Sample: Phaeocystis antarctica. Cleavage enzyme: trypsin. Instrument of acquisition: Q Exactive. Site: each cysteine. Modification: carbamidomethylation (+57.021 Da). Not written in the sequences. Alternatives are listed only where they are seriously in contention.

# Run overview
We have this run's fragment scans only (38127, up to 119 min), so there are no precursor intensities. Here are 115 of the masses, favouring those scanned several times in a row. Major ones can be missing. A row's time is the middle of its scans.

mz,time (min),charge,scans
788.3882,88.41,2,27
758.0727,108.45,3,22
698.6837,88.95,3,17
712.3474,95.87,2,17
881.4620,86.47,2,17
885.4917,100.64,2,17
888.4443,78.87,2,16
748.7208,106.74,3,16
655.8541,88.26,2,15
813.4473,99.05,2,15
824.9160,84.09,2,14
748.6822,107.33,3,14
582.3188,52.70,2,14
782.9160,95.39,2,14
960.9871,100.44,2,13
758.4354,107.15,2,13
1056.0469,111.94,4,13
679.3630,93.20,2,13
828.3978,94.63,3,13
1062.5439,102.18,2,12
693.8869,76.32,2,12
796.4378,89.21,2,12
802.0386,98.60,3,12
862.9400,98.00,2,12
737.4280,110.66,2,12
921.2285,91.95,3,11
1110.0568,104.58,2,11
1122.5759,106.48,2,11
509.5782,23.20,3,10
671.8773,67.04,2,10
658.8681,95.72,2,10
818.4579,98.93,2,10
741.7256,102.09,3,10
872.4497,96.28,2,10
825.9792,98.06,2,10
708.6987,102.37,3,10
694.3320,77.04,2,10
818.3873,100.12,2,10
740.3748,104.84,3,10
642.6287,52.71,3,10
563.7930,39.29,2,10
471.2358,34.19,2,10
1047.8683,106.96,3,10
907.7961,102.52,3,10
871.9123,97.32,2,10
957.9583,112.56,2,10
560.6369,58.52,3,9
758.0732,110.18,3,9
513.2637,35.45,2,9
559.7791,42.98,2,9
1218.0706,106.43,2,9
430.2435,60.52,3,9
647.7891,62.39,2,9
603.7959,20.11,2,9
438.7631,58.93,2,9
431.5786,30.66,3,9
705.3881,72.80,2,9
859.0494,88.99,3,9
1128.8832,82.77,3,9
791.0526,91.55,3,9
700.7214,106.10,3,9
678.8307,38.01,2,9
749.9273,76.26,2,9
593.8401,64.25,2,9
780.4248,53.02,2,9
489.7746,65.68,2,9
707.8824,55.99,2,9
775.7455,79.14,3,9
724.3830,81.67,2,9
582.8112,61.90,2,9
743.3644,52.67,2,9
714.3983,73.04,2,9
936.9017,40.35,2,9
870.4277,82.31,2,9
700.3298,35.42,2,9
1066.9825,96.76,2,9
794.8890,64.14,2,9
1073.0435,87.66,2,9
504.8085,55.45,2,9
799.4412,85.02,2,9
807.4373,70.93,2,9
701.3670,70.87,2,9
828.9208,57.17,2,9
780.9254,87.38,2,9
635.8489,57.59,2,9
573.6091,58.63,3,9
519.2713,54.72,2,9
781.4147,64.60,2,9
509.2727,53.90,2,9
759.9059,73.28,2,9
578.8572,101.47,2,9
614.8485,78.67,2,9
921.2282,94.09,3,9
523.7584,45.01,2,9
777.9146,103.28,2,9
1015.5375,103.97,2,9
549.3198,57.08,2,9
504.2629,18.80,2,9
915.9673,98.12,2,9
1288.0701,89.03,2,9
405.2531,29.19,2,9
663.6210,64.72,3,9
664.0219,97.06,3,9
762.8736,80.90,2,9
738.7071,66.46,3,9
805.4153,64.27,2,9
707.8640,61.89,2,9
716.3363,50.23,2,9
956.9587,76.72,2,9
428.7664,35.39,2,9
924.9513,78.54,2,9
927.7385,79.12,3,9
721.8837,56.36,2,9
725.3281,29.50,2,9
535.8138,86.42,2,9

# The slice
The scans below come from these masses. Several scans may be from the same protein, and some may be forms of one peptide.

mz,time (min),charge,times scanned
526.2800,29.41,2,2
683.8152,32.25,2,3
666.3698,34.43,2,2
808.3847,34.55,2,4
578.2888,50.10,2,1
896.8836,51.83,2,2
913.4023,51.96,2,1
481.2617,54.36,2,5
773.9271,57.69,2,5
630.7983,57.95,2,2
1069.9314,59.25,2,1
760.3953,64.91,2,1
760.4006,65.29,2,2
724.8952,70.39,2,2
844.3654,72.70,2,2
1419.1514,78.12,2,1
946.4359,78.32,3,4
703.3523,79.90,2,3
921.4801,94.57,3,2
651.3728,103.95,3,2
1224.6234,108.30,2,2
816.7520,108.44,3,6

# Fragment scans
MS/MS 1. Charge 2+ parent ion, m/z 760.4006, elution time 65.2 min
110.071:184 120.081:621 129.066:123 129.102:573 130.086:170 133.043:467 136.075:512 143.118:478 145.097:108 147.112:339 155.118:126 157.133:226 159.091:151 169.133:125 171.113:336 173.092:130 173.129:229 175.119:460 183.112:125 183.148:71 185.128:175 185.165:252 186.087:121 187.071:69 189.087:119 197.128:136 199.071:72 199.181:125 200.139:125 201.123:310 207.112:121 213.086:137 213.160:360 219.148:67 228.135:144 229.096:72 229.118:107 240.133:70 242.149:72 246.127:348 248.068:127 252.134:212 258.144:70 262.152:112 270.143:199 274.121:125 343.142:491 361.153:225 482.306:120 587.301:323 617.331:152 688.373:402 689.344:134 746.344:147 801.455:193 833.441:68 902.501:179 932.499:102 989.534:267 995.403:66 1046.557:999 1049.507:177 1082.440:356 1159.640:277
Explained peaks: {"y10": 1046.557, "b3-H2O": 343.142, "imm C(cam)": 133.043, "y1": 175.119, "y6": 688.373, "b2": 201.123, "y11": 1159.640, "y9": 989.534, "a2": 173.129, "b3": 361.153, "y7": 801.455, "y8": 902.501, "y5": 617.331, "b2-H2O": 183.112, "y2": 262.152, "int(IGS-H2O)": 240.133, "int(IGS)": 258.144}
Peptide matches:
1. LSCIGSTIANQLSR, 0.99
From: GST N-terminal domain-containing protein (PANT1444_LOCUS16821, A0A7S0HRT5)

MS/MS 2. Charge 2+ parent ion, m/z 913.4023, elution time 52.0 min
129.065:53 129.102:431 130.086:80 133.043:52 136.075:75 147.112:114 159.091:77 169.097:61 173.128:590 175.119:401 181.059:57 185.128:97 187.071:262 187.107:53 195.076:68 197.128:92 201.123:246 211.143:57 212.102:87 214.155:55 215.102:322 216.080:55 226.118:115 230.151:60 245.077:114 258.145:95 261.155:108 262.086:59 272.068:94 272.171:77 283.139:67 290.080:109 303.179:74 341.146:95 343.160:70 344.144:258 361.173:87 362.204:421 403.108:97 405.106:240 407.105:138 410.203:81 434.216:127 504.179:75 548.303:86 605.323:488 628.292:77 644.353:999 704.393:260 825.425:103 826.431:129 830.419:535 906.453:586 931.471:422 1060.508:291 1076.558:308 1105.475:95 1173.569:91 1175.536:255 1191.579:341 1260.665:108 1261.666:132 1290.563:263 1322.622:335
Explained peaks: {"y9": 906.453, "y6": 605.323, "y1-H2O": 129.102, "y3": 362.204, "y12": 1191.579, "y13": 1322.622, "b2": 215.102, "y11": 1076.558, "y7": 704.393, "b3": 344.144, "int(DEC)": 405.106, "int(CMD)": 407.105, "y1": 147.112, "y2": 261.155, "int(GLS)": 258.145, "y12-H2O": 1173.569, "y5": 548.303, "y1-NH3": 130.086, "b4": 504.179, "a2": 187.107, "imm C(cam)": 133.043}
Peptide matches:
1. VDECMDGLSDVGSVTNK, 0.99
From: GST N-terminal domain-containing protein (PANT1444_LOCUS16821, A0A7S0HRT5)

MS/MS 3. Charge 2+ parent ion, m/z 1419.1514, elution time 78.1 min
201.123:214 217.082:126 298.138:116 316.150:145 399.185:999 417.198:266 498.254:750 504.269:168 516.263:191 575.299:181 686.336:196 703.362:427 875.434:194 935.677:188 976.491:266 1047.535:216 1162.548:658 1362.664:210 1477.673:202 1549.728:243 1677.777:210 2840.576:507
Explained peaks: {"b4-H2O": 399.185, "b5-H2O": 498.254, "y11": 1162.548, "y6": 703.362, "y9": 976.491, "b4": 417.198, "y10": 1047.535, "int(TV)": 201.123, "y16": 1677.777, "y13": 1362.664, "y14": 1477.673, "y6-NH3": 686.336, "y8": 875.434, "b5": 516.263, "y5": 575.299, "y4": 504.269, "b3": 316.150, "b2": 217.082, "b3-H2O": 298.138}
Peptide matches:
1. DTVTVLCNGAEEADSIDATTAQADLEK, 0.99
From: ATP synthase CF1 epsilon subunit (atpE, G9FI97)

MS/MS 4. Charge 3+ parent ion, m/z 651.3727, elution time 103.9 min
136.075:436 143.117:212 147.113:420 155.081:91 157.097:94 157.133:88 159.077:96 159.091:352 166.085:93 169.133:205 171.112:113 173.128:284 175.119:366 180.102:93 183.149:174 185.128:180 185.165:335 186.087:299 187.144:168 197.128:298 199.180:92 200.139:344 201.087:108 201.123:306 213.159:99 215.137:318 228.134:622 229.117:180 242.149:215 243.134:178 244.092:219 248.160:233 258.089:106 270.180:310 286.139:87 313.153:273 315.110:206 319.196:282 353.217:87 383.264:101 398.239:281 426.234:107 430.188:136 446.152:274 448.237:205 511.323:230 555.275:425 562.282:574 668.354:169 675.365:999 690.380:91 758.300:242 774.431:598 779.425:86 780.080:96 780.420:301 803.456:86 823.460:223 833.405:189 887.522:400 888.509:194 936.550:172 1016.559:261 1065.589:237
Explained peaks: {"y6": 675.365, "y7": 774.431, "y5": 562.282, "int(PGTGIE)": 555.275, "y1": 147.113, "y8": 887.522, "b3": 270.180, "y3": 319.196, "y9": 1016.559, "b11": 1065.589, "y2": 248.160, "b5": 511.323, "b9": 823.460, "y4": 448.237, "b10": 936.550, "int(PGTGI)": 426.234, "b4": 383.264, "b2": 157.097}
Peptide matches:
1. VGIIQPGTGIELVLNEATK, 0.99
From: Uncharacterized protein (PANT1444_LOCUS8815, A0A7S0EL18)

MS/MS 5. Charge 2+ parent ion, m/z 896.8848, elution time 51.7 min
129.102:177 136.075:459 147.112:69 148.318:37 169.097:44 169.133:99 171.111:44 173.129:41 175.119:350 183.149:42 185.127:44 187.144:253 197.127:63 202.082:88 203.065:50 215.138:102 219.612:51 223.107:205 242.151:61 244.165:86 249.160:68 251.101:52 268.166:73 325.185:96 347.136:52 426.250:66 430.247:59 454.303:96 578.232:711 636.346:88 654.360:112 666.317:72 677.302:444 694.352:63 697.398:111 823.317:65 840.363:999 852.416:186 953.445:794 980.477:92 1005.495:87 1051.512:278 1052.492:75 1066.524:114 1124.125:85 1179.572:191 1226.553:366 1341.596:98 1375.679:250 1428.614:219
Explained peaks: {"y7": 840.363, "y8": 953.445, "y5": 578.232, "imm Y": 136.075, "y6": 677.302, "y10": 1226.553, "y1": 175.119, "y12": 1428.614, "a2": 223.107, "y9": 1066.524, "y11": 1341.596, "int(SN)": 202.082, "b2": 251.101, "b3-H2O": 347.136, "int(SD)": 203.065}
Peptide matches:
1. YSNSDCIIYVGCGER, 0.99
From: H(+)-transporting two-sector ATPase (PANT1444_LOCUS12218, A0A7S0HS40)

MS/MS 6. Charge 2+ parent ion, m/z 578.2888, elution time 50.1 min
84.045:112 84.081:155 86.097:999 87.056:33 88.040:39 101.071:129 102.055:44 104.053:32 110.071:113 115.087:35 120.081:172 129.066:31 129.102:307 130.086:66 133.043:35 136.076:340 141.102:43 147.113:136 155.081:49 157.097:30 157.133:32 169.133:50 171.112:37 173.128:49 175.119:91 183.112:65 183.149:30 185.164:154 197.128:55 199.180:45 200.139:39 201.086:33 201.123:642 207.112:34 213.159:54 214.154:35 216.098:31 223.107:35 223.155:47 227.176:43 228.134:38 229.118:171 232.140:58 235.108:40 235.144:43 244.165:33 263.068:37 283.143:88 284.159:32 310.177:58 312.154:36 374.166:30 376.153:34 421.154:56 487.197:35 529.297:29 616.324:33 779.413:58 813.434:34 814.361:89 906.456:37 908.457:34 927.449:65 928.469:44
Explained peaks: {"imm L/I": 86.097, "a2": 201.123, "imm Y": 136.076, "y1-H2O": 129.102, "b2": 229.118, "imm K-NH3": 84.081, "y1": 147.113, "y7": 814.361, "y1-NH3": 130.086, "y8": 927.449, "y2": 310.177, "int(IL-CO)": 199.180, "int(IL)": 227.176, "a1": 88.040, "imm N": 87.056, "imm M": 104.053, "int(NT)": 216.098, "int(SANT)": 374.166}
Peptide matches:
1. DILSANTMYK, 0.90
From: Uncharacterized protein (PANT1444_LOCUS8815, A0A7S0EL18)

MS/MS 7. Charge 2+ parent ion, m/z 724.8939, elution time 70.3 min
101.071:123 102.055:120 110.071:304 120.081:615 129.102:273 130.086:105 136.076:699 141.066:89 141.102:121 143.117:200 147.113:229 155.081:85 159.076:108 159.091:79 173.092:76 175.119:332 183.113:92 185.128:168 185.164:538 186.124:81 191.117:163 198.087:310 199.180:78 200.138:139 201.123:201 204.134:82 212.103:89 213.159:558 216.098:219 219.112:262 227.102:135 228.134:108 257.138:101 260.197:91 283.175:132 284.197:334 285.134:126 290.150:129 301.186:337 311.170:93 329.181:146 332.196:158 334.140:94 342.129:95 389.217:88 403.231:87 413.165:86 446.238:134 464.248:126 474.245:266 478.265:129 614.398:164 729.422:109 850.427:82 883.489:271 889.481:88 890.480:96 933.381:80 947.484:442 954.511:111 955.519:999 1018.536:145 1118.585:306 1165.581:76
Explained peaks: {"y9": 955.519, "imm Y": 136.076, "a4": 301.186, "y1": 175.119, "b3-H2O": 198.087, "y10": 1118.585, "b3": 216.098, "y6": 614.398, "b4": 329.181, "y9²⁺": 478.265, "imm E": 102.055, "y7": 729.422, "b2": 159.076, "int(PED)": 342.129, "b4-H2O": 311.170, "b2-H2O": 141.066, "int(PEDA)": 413.165}
Peptide matches:
1. GTGLYPEDAILAAR at M+2, 0.90
From: GST N-terminal domain-containing protein (PANT1444_LOCUS16821, A0A7S0HRT5)

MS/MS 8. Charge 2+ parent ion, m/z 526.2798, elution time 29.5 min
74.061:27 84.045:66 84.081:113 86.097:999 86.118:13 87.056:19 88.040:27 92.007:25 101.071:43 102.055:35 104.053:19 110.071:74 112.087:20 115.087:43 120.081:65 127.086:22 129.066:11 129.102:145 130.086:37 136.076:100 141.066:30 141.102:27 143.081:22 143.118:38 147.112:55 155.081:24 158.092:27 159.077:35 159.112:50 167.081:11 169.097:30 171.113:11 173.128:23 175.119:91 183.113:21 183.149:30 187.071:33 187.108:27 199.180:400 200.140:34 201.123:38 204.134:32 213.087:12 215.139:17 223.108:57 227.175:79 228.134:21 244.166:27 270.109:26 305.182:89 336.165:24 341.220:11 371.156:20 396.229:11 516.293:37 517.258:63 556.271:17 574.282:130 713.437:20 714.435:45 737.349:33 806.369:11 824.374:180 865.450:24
Explained peaks: {"imm Y": 136.076, "y1": 175.119, "a2": 159.112, "b2-H2O": 169.097, "imm T": 74.061, "b2": 187.108, "y1-NH3": 158.092, "y9": 865.450, "imm R-NH3": 112.087}
Peptide matches:
1. SVAAGVGAYTR, 0.45
From: Acyl-coenzyme A dehydrogenase (PANT1444_LOCUS19596, A0A7S0I251), if the peptide is right

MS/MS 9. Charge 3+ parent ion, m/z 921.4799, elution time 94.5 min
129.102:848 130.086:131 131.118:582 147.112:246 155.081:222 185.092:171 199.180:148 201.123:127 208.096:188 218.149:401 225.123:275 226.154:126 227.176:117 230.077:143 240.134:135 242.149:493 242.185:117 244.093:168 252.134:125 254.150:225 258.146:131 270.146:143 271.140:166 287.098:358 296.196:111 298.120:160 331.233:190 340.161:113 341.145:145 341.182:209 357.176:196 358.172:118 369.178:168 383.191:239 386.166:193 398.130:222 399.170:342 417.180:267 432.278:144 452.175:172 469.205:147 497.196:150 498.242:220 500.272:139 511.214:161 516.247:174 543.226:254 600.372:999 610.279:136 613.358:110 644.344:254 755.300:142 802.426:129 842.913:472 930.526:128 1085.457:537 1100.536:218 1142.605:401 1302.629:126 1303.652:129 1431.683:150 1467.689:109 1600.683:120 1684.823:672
Explained peaks: -
Peptide matches: unknown
Seems to contain ions of: LQDNGVLLEGSLLKPSMTVPGVECPDKSDPATIAK, charge 4, m/z 920.73; its peaks: y1 147.112, y2 218.149, b2 242.149, y3 331.233, b3 357.176, y6 600.372, y8 802.426, y9 930.526, y11 1142.605, y12 1302.629, y13 1431.683, y16 1684.823

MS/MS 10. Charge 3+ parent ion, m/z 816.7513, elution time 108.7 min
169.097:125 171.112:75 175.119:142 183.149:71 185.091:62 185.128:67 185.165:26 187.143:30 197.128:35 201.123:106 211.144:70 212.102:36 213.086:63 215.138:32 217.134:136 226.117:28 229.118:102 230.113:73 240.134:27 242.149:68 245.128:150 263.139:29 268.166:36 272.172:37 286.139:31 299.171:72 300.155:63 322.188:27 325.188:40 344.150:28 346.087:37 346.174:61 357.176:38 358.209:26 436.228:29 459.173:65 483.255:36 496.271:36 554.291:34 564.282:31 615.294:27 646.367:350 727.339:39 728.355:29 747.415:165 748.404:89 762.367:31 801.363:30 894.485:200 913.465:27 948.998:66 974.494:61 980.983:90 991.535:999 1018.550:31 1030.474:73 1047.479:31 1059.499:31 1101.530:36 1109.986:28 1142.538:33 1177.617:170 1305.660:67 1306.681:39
Explained peaks: {"y8": 991.535, "y5": 646.367, "y7": 894.485, "y9": 1177.617, "y6": 747.415, "int(PF)": 245.128, "y1": 175.119, "int(PF-CO)": 217.134, "int(LD-CO)": 201.123, "int(LD)": 229.118, "b2": 171.112, "int(QT)": 230.113, "b10": 1030.474, "b3": 299.171, "int(PL-CO)": 183.149, "int(PL)": 211.144, "int(IQ)": 242.149, "int(AL)": 185.128, "y10": 1305.660, "int(LDDD)": 459.173, "int(ALD)": 300.155, "y16²⁺": 974.494, "int(PFT)": 346.174, "int(PLN)": 325.188, "int(DIQ)": 357.176, "int(DDD)": 346.087, "y8²⁺": 496.271, "b5-H2O": 483.255, "int(QT-H2O)": 212.102, "b6-H2O": 554.291, "y3": 436.228, "y2": 322.188}
Peptide matches:
1. GIQTTALDDDIQWPFTPLNFR, 0.90
From: H(+)-transporting two-sector ATPase (PANT1444_LOCUS12218, A0A7S0HS40)

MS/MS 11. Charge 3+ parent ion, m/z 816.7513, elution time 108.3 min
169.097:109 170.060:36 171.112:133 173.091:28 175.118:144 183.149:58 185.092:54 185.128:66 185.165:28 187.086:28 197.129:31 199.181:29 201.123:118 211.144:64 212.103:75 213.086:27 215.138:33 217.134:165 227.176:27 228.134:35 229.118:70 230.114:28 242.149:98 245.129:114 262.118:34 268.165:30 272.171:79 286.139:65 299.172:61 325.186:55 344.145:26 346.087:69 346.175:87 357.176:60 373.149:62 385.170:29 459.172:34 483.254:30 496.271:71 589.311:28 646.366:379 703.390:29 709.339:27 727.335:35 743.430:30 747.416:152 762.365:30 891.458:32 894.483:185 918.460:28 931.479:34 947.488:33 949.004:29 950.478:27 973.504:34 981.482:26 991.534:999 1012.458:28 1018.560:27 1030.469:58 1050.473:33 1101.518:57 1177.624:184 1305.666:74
Same precursor as scan 10 and at about the same time. Recurring here: that scan's y1, y5, y6, y7, y8, y8²⁺, y9 and y10.
Explained peaks: {"y8": 991.534, "y5": 646.366, "y7": 894.483, "y9": 1177.624, "int(PF-CO)": 217.134, "y6": 747.416, "y1": 175.118, "b2": 171.112, "int(LD-CO)": 201.123, "int(PF)": 245.129, "int(IQ)": 242.149, "int(PFT)": 346.175, "int(QT-H2O)": 212.103, "y10": 1305.666, "y8²⁺": 496.271, "int(LD)": 229.118, "int(DDD)": 346.087, "int(AL)": 185.128, "int(PL)": 211.144, "b3": 299.172, "int(DIQ)": 357.176, "int(PL-CO)": 183.149, "b10": 1030.469, "int(PLN)": 325.186, "int(LN)": 228.134, "int(LDDD)": 459.172, "int(NF)": 262.118, "b5-H2O": 483.254, "y9²⁺": 589.311, "int(QT)": 230.114, "int(TA)": 173.091, "b10-H2O": 1012.458, "int(LDD)": 344.145}
Peptide matches:
1. GIQTTALDDDIQWPFTPLNFR, 0.90
From: H(+)-transporting two-sector ATPase (PANT1444_LOCUS12218, A0A7S0HS40)

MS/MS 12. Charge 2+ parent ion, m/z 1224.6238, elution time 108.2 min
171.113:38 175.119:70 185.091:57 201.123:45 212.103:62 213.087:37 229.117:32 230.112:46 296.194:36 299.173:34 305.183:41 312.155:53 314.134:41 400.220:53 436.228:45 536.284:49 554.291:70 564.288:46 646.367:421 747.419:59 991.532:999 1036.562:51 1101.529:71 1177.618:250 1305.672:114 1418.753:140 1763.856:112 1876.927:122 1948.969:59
The same neutral mass as scan 10, in a different charge state. The peaks in common include that scan's b3, y1, y3, y5, y6, y8, y9 and y10.
Explained peaks: {"y8": 991.532, "y5": 646.367, "y9": 1177.618, "y11": 1418.753, "y15": 1876.927, "y10": 1305.672, "y14": 1763.856, "b6-H2O": 554.291, "y1": 175.119, "int(QT-H2O)": 212.103, "y6": 747.419, "b4": 400.220, "int(QT)": 230.112, "int(LD-CO)": 201.123, "y3": 436.228, "b2": 171.113, "b3": 299.173, "int(LD)": 229.117}
Peptide matches:
1. GIQTTALDDDIQWPFTPLNFR, 0.90
From: H(+)-transporting two-sector ATPase (PANT1444_LOCUS12218, A0A7S0HS40)

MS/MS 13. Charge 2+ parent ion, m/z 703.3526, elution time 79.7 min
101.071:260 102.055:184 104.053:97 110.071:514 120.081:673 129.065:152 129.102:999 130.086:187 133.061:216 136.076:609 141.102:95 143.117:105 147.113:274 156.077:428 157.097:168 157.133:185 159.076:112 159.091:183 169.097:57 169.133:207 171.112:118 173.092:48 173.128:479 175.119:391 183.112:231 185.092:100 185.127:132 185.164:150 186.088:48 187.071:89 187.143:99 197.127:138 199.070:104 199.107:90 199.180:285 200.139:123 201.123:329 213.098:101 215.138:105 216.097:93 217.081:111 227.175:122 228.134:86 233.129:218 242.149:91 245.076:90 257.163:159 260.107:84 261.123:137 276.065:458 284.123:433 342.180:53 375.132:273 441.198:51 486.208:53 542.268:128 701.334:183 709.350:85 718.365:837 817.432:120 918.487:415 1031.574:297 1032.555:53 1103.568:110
Explained peaks: {"y5": 718.365, "imm Y": 136.076, "b2": 276.065, "y7": 918.487, "y1": 175.119, "y8": 1031.574, "b3": 375.132, "imm W": 159.091, "y5-NH3": 701.334, "y6": 817.432}
Peptide matches:
1. DCVITVPPYWR, 0.99
From: Uncharacterized protein (PANT1444_LOCUS8815, A0A7S0EL18)

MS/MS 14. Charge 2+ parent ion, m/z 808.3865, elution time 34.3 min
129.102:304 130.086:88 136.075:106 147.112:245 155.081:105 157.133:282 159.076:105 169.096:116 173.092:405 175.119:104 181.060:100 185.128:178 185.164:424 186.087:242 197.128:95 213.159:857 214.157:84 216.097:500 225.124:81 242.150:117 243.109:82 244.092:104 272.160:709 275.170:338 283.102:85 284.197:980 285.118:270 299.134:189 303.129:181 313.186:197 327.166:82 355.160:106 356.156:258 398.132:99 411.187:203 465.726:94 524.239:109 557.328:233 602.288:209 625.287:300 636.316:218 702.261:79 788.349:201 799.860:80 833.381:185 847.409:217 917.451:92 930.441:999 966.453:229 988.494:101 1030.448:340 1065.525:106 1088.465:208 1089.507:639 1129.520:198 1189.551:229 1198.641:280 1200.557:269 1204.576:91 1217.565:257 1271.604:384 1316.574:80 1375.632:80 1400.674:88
Explained peaks: {"b2": 216.097, "y8": 1030.448, "y1-H2O": 129.102, "y5": 625.287, "b3-H2O": 285.118, "b4-H2O": 356.156, "y1": 147.112, "y8-CH4SO": 966.453, "y6": 788.349, "y9": 1129.520, "b3": 303.129, "y4": 524.239, "imm Y": 136.075, "y9-CH4SO": 1065.525, "y12": 1400.674, "y1-NH3": 130.086}
Peptide matches:
1. SQSALVNQYTTM[Oxidation]EK, 0.99
From: Uncharacterized protein (PANT1444_LOCUS3120, A0A7S0E5A9)
Likely co-fragmented peptide: TAVAPGEAGSDTPAELK, charge 2, m/z 807.40; its peaks: b2 173.092, b3 272.160, y5 557.328, y9 917.451, y10 988.494, y13 1271.604

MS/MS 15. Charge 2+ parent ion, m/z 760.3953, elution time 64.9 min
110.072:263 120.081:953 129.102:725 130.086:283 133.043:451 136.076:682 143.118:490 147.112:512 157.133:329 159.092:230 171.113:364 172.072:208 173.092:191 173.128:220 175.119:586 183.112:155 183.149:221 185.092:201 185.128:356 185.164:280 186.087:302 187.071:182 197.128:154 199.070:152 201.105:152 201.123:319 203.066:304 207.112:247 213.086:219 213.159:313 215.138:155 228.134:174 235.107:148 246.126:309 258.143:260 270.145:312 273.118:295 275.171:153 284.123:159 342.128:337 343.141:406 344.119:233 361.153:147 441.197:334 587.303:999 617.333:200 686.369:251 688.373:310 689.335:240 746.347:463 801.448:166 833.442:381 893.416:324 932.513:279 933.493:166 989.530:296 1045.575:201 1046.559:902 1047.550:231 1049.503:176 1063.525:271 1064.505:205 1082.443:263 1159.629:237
Same precursor as scan 1 and at about the same time. The peaks in common include that scan's b3, y1, y5, y6, y7, y9, y10 and y11.
Explained peaks: {"y10": 1046.559, "y1": 175.119, "imm C(cam)": 133.043, "b3-H2O": 343.141, "b2": 201.123, "y6": 688.373, "y9": 989.530, "y11": 1159.629, "a2": 173.128, "y5": 617.333, "y7": 801.448, "b2-H2O": 183.112, "b3": 361.153}
Peptide matches:
1. LSCIGSTIANQLSR, 0.99
From: GST N-terminal domain-containing protein (PANT1444_LOCUS16821, A0A7S0HRT5)

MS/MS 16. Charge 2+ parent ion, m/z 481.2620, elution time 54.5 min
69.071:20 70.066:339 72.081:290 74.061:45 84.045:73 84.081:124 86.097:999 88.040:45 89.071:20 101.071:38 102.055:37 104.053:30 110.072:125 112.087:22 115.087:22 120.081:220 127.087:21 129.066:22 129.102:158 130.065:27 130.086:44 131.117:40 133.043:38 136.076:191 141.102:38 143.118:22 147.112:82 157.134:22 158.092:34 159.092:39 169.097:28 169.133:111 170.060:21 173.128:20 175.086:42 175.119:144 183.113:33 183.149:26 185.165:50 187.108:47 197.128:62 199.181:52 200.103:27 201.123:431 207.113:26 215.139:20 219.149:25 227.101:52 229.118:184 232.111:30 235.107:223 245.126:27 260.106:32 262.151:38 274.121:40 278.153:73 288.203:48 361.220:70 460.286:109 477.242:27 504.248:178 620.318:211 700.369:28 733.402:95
Explained peaks: {"imm L/I": 86.097, "a2": 201.123, "imm V": 72.081, "y5": 620.318, "b2": 229.118, "y1": 175.119, "y4": 460.286, "y6": 733.402, "y3": 361.220, "int(VS)": 187.108, "a1": 88.040, "int(LC)": 274.121, "y2": 262.151, "imm C(cam)": 133.043, "y1-NH3": 158.092, "int(CV)": 260.106, "int(CV-CO)": 232.111, "b6": 700.369, "int(VS-H2O)": 169.097, "y2-NH3": 245.126, "imm R-NH3": 112.087}
Peptide matches:
1. DLLCVVSR, 0.99
From: Uncharacterized protein (PANT1444_LOCUS8815, A0A7S0EL18)

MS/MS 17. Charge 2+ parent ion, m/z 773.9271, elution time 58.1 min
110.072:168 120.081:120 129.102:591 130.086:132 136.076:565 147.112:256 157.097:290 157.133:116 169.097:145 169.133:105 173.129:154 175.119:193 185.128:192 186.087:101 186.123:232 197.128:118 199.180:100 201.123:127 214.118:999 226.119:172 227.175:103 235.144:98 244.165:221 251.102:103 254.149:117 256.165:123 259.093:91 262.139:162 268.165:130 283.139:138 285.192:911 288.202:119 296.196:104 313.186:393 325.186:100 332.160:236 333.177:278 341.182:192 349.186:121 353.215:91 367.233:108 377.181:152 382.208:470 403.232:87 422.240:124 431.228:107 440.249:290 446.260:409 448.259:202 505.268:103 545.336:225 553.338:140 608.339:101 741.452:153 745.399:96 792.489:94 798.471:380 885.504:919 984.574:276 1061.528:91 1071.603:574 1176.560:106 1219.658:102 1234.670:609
Explained peaks: {"b3": 214.118, "y9": 885.504, "a4": 285.192, "y12": 1234.670, "a2": 129.102, "y11": 1071.603, "imm Y": 136.076, "y4": 446.260, "b4": 313.186, "y8": 798.471, "b2": 157.097, "y3": 333.177, "y10": 984.574, "y1": 147.112, "a3": 186.123, "int(VSGP)": 341.182, "int(IA)": 185.128, "y2": 262.139, "y7": 741.452, "int(GGVY)": 377.181, "y1-NH3": 130.086, "int(PV)": 197.128, "int(GPV)": 254.149, "int(IA-CO)": 157.133, "int(PV-CO)": 169.133, "int(PVV)": 296.196, "int(YS)": 251.102, "int(GPVV)": 353.215}
Peptide matches:
1. VGGVYSVSGPVVIADK, 0.99
From: H(+)-transporting two-sector ATPase (PANT1444_LOCUS12218, A0A7S0HS40)

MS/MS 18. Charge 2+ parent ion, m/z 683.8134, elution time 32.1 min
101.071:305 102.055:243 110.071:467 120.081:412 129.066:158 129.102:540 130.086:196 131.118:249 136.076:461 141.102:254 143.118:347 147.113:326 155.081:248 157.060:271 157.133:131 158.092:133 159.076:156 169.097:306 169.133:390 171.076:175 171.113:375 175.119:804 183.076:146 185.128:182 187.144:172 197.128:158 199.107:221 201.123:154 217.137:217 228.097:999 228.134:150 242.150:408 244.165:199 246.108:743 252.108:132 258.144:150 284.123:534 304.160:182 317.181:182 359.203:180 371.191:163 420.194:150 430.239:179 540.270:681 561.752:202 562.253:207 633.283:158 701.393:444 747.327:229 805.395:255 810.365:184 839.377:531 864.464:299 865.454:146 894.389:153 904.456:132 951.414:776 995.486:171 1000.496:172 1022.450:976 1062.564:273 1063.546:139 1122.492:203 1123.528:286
Explained peaks: {"b3-H2O": 228.097, "y9": 1022.450, "y1": 175.119, "y8": 951.414, "b3": 246.108, "imm F": 120.081, "int(AVA)": 242.150, "b2-H2O": 157.060, "imm E": 102.055, "y6": 747.327, "y4": 562.253, "y2": 304.160, "y5": 633.283, "y7": 894.389, "int(VAG)": 228.134, "int(SAV)": 258.144, "y1-NH3": 158.092}
Peptide matches:
1. SSAVAGFNAEEER, 0.99
From: Uncharacterized protein (PANT1444_LOCUS8815, A0A7S0EL18)

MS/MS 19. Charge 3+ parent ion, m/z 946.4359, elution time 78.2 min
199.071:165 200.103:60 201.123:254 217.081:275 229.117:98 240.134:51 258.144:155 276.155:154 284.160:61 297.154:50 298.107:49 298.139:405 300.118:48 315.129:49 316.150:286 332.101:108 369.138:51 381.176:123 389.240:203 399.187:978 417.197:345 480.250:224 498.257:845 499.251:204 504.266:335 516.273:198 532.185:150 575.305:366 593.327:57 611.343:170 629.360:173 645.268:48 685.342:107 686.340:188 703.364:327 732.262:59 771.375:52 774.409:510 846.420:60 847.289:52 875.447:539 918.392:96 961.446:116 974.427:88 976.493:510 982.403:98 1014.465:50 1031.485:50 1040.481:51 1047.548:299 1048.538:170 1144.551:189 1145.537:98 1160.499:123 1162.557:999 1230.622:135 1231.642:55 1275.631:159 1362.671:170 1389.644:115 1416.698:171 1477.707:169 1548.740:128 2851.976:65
Same neutral mass as scan 3, at another charge and at about the same time. The peaks in common include scan 3's b5, y4, y5, y6, y8, y9, y11 and y13.
Explained peaks: {"y11": 1162.557, "b4-H2O": 399.187, "b5-H2O": 498.257, "y8": 875.447, "y9": 976.493, "y7": 774.409, "b3-H2O": 298.139, "y5": 575.305, "b4": 417.197, "y4": 504.266, "y6": 703.364, "b3": 316.150, "b2": 217.081, "int(TV)": 201.123, "y3": 389.240, "b5": 516.273, "y11-H2O": 1144.551, "y6-NH3": 686.340, "b6": 629.360, "y13": 1362.671, "b6-H2O": 611.343, "y14": 1477.707, "b2-H2O": 199.071, "y12": 1275.631, "y2-H2O": 258.144, "y2": 276.155, "y15": 1548.740, "int(CNG)": 332.101, "y6-H2O": 685.342, "int(ID)": 229.117, "y11-NH3": 1145.537, "int(AQ)": 200.103, "b7-H2O": 771.375, "b10-NH3": 1014.465, "b10": 1031.485, "int(QAD)": 315.129}
Peptide matches:
1. DTVTVLCNGAEEADSIDATTAQADLEK, 0.99
From: ATP synthase CF1 epsilon subunit (atpE, G9FI97)

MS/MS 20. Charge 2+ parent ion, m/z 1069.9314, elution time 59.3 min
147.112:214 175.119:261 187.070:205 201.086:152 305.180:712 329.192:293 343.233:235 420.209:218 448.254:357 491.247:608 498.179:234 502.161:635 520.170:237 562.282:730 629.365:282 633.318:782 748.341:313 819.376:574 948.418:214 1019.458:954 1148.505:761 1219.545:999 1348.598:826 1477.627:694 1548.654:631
Explained peaks: {"y13": 1219.545, "y11": 1019.458, "y14": 1348.598, "y7": 633.318, "y12": 1148.505, "y6": 562.282, "y3": 305.180, "y15": 1477.627, "b5-H2O": 502.161, "y16": 1548.654, "y5": 491.247, "y9": 819.376, "y8": 748.341, "b5": 520.170, "y4": 420.209, "y1": 147.112, "y10": 948.418, "int(DA)": 187.070, "int(AE)": 201.086}
Peptide matches:
1. MGTDDAAEEAEAEADAAADGTK, 0.90
From: Uncharacterized protein (PANT1444_LOCUS8815, A0A7S0EL18)

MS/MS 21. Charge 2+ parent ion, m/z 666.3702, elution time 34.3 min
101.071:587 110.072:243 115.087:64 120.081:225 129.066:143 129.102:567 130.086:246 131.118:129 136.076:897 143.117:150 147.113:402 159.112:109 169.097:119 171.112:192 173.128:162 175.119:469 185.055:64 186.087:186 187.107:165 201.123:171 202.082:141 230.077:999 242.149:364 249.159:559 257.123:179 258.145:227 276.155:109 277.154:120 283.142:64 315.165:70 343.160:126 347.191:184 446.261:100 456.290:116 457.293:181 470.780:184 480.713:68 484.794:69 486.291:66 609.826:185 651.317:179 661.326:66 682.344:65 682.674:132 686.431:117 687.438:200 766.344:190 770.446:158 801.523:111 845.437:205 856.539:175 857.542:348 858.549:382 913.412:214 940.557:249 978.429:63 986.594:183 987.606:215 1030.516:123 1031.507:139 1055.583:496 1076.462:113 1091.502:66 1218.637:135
Explained peaks: {"imm Y": 136.076, "imm Q": 101.071, "y1-H2O": 129.102, "a2": 249.159, "y9": 1055.583, "y1": 147.113, "y8": 940.557, "y1-NH3": 130.086, "y2-H2O": 258.145, "y10²⁺": 609.826, "y8²⁺": 470.780, "y6": 770.446, "y10": 1218.637, "b2": 277.154, "y2": 276.155, "y4": 486.291}
Peptide matches:
1. IYDGIQRPLEK, 0.99
From: H(+)-transporting two-sector ATPase (PANT1444_LOCUS12218, A0A7S0HS40)
Likely co-fragmented peptide: VSLGQGQDVVAEK, charge 2, m/z 665.36; its peaks: b2 187.107, y3 347.191, y4 446.261, y8 845.437, y10 1030.516

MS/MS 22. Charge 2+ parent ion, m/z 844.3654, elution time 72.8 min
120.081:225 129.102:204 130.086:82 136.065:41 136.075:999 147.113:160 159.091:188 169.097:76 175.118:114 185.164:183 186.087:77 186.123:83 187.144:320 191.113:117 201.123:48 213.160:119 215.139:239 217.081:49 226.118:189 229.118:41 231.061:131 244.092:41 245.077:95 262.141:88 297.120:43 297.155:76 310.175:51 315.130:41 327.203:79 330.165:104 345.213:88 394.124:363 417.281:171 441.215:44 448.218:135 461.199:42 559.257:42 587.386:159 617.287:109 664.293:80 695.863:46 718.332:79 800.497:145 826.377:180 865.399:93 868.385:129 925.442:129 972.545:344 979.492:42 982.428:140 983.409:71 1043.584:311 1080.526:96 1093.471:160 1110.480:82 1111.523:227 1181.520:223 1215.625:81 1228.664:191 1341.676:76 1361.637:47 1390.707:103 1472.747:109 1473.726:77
Explained peaks: {"imm Y": 136.075, "b3": 394.124, "imm F": 120.081, "y10": 1181.520, "y1-H2O": 129.102, "imm W": 159.091, "y1": 147.113, "y8": 982.428, "y3": 448.218, "b2": 231.061, "y7": 868.385, "y2": 262.141, "y9": 1110.480, "y1-NH3": 130.086, "y5": 664.293}
Peptide matches:
1. DDYLAQNGFSEWDK, 0.99
From: H(+)-transporting two-sector ATPase (PANT1444_LOCUS12218, A0A7S0HS40)
Likely co-fragmented peptide: VLNSYWVAQDAMYK, charge 2, m/z 844.41; its peaks: b2 213.160, y2 310.175, b3 327.203, y3 441.215, y7 826.377, y8 925.442, y9 1111.523

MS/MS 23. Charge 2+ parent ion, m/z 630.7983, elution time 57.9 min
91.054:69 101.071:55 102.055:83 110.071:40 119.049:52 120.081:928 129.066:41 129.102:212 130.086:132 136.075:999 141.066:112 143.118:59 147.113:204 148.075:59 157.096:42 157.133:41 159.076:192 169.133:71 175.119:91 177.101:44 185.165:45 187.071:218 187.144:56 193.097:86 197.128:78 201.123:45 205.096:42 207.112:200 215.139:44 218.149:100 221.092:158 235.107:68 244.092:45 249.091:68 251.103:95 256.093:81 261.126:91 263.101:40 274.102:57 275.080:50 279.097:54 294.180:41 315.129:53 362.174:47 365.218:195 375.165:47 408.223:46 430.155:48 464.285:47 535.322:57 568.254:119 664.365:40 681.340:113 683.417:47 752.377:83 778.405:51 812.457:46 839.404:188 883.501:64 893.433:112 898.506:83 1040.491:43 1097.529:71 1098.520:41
Explained peaks: {"imm Y": 136.075, "imm F": 120.081, "y1-H2O": 129.102, "y1": 147.113, "y3": 365.218, "b2": 221.092, "y1-NH3": 130.086, "y8": 893.433, "y2": 218.149, "a2": 193.097, "imm E": 102.055, "y10": 1097.529, "int(FD-CO)": 235.107, "y5": 535.322, "int(NEA)": 315.129, "y7": 778.405, "int(DNEA)": 430.155, "y4": 464.285, "y2-NH3": 201.123, "int(NE)": 244.092, "int(GF-CO)": 177.101, "int(GF)": 205.096, "y6": 664.365, "int(FD)": 263.101}
Peptide matches:
1. YGFDNEAVFAK, 0.99
From: Uncharacterized protein (PANT1444_LOCUS8815, A0A7S0EL18)

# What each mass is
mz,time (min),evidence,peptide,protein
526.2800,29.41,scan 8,SVAAGVGAYTR (only a guess),"Acyl-coenzyme A dehydrogenase (A0A7S0I251), if the peptide is right"
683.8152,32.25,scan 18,SSAVAGFNAEEER,Uncharacterized protein (A0A7S0EL18)
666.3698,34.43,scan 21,IYDGIQRPLEK,H(+)-transporting two-sector ATPase (A0A7S0HS40)
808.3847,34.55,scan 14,SQSALVNQYTTM[Oxidation]EK,Uncharacterized protein (A0A7S0E5A9)
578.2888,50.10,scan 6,DILSANTMYK,Uncharacterized protein (A0A7S0EL18)
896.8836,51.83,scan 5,YSNSDCIIYVGCGER,H(+)-transporting two-sector ATPase (A0A7S0HS40)
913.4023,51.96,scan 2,VDECMDGLSDVGSVTNK,GST N-terminal domain-containing protein (A0A7S0HRT5)
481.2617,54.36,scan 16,DLLCVVSR,Uncharacterized protein (A0A7S0EL18)
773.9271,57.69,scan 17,VGGVYSVSGPVVIADK,H(+)-transporting two-sector ATPase (A0A7S0HS40)
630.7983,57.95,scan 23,YGFDNEAVFAK,Uncharacterized protein (A0A7S0EL18)
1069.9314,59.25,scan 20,MGTDDAAEEAEAEADAAADGTK,Uncharacterized protein (A0A7S0EL18)
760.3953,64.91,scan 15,LSCIGSTIANQLSR,GST N-terminal domain-containing protein (A0A7S0HRT5)
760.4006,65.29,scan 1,LSCIGSTIANQLSR,GST N-terminal domain-containing protein (A0A7S0HRT5)
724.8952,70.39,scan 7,GTGLYPEDAILAAR at M+2,GST N-terminal domain-containing protein (A0A7S0HRT5)
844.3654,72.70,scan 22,DDYLAQNGFSEWDK,H(+)-transporting two-sector ATPase (A0A7S0HS40)
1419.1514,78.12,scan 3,DTVTVLCNGAEEADSIDATTAQADLEK,atpE
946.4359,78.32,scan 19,DTVTVLCNGAEEADSIDATTAQADLEK,atpE
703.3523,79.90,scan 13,DCVITVPPYWR,Uncharacterized protein (A0A7S0EL18)
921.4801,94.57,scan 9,unlabelled,-
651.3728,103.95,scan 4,VGIIQPGTGIELVLNEATK,Uncharacterized protein (A0A7S0EL18)
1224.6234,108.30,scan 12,GIQTTALDDDIQWPFTPLNFR,H(+)-transporting two-sector ATPase (A0A7S0HS40)
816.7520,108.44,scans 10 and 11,GIQTTALDDDIQWPFTPLNFR,H(+)-transporting two-sector ATPase (A0A7S0HS40)

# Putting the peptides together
- Scans 1, 2, 7 and 15: 3 peptides of GST N-terminal domain-containing protein (PANT1444_LOCUS16821, A0A7S0HRT5). These scans cover residues 59-72 and 346-376 of its 442 residues.
- Scans 4, 6, 13, 16, 18, 20 and 23: 7 peptides of Uncharacterized protein (PANT1444_LOCUS8815, A0A7S0EL18). These scans cover residues 29-47, 50-62, 153-163, 195-205, 301-310, 321-328 and 434-455 of its 720 residues.
- Scans 5, 10, 11, 12, 17, 21 and 22: 5 peptides of H(+)-transporting two-sector ATPase (PANT1444_LOCUS12218, A0A7S0HS40). These scans cover residues 4-19, 84-94, 107-127, 251-265 and 502-515 of its 600 residues.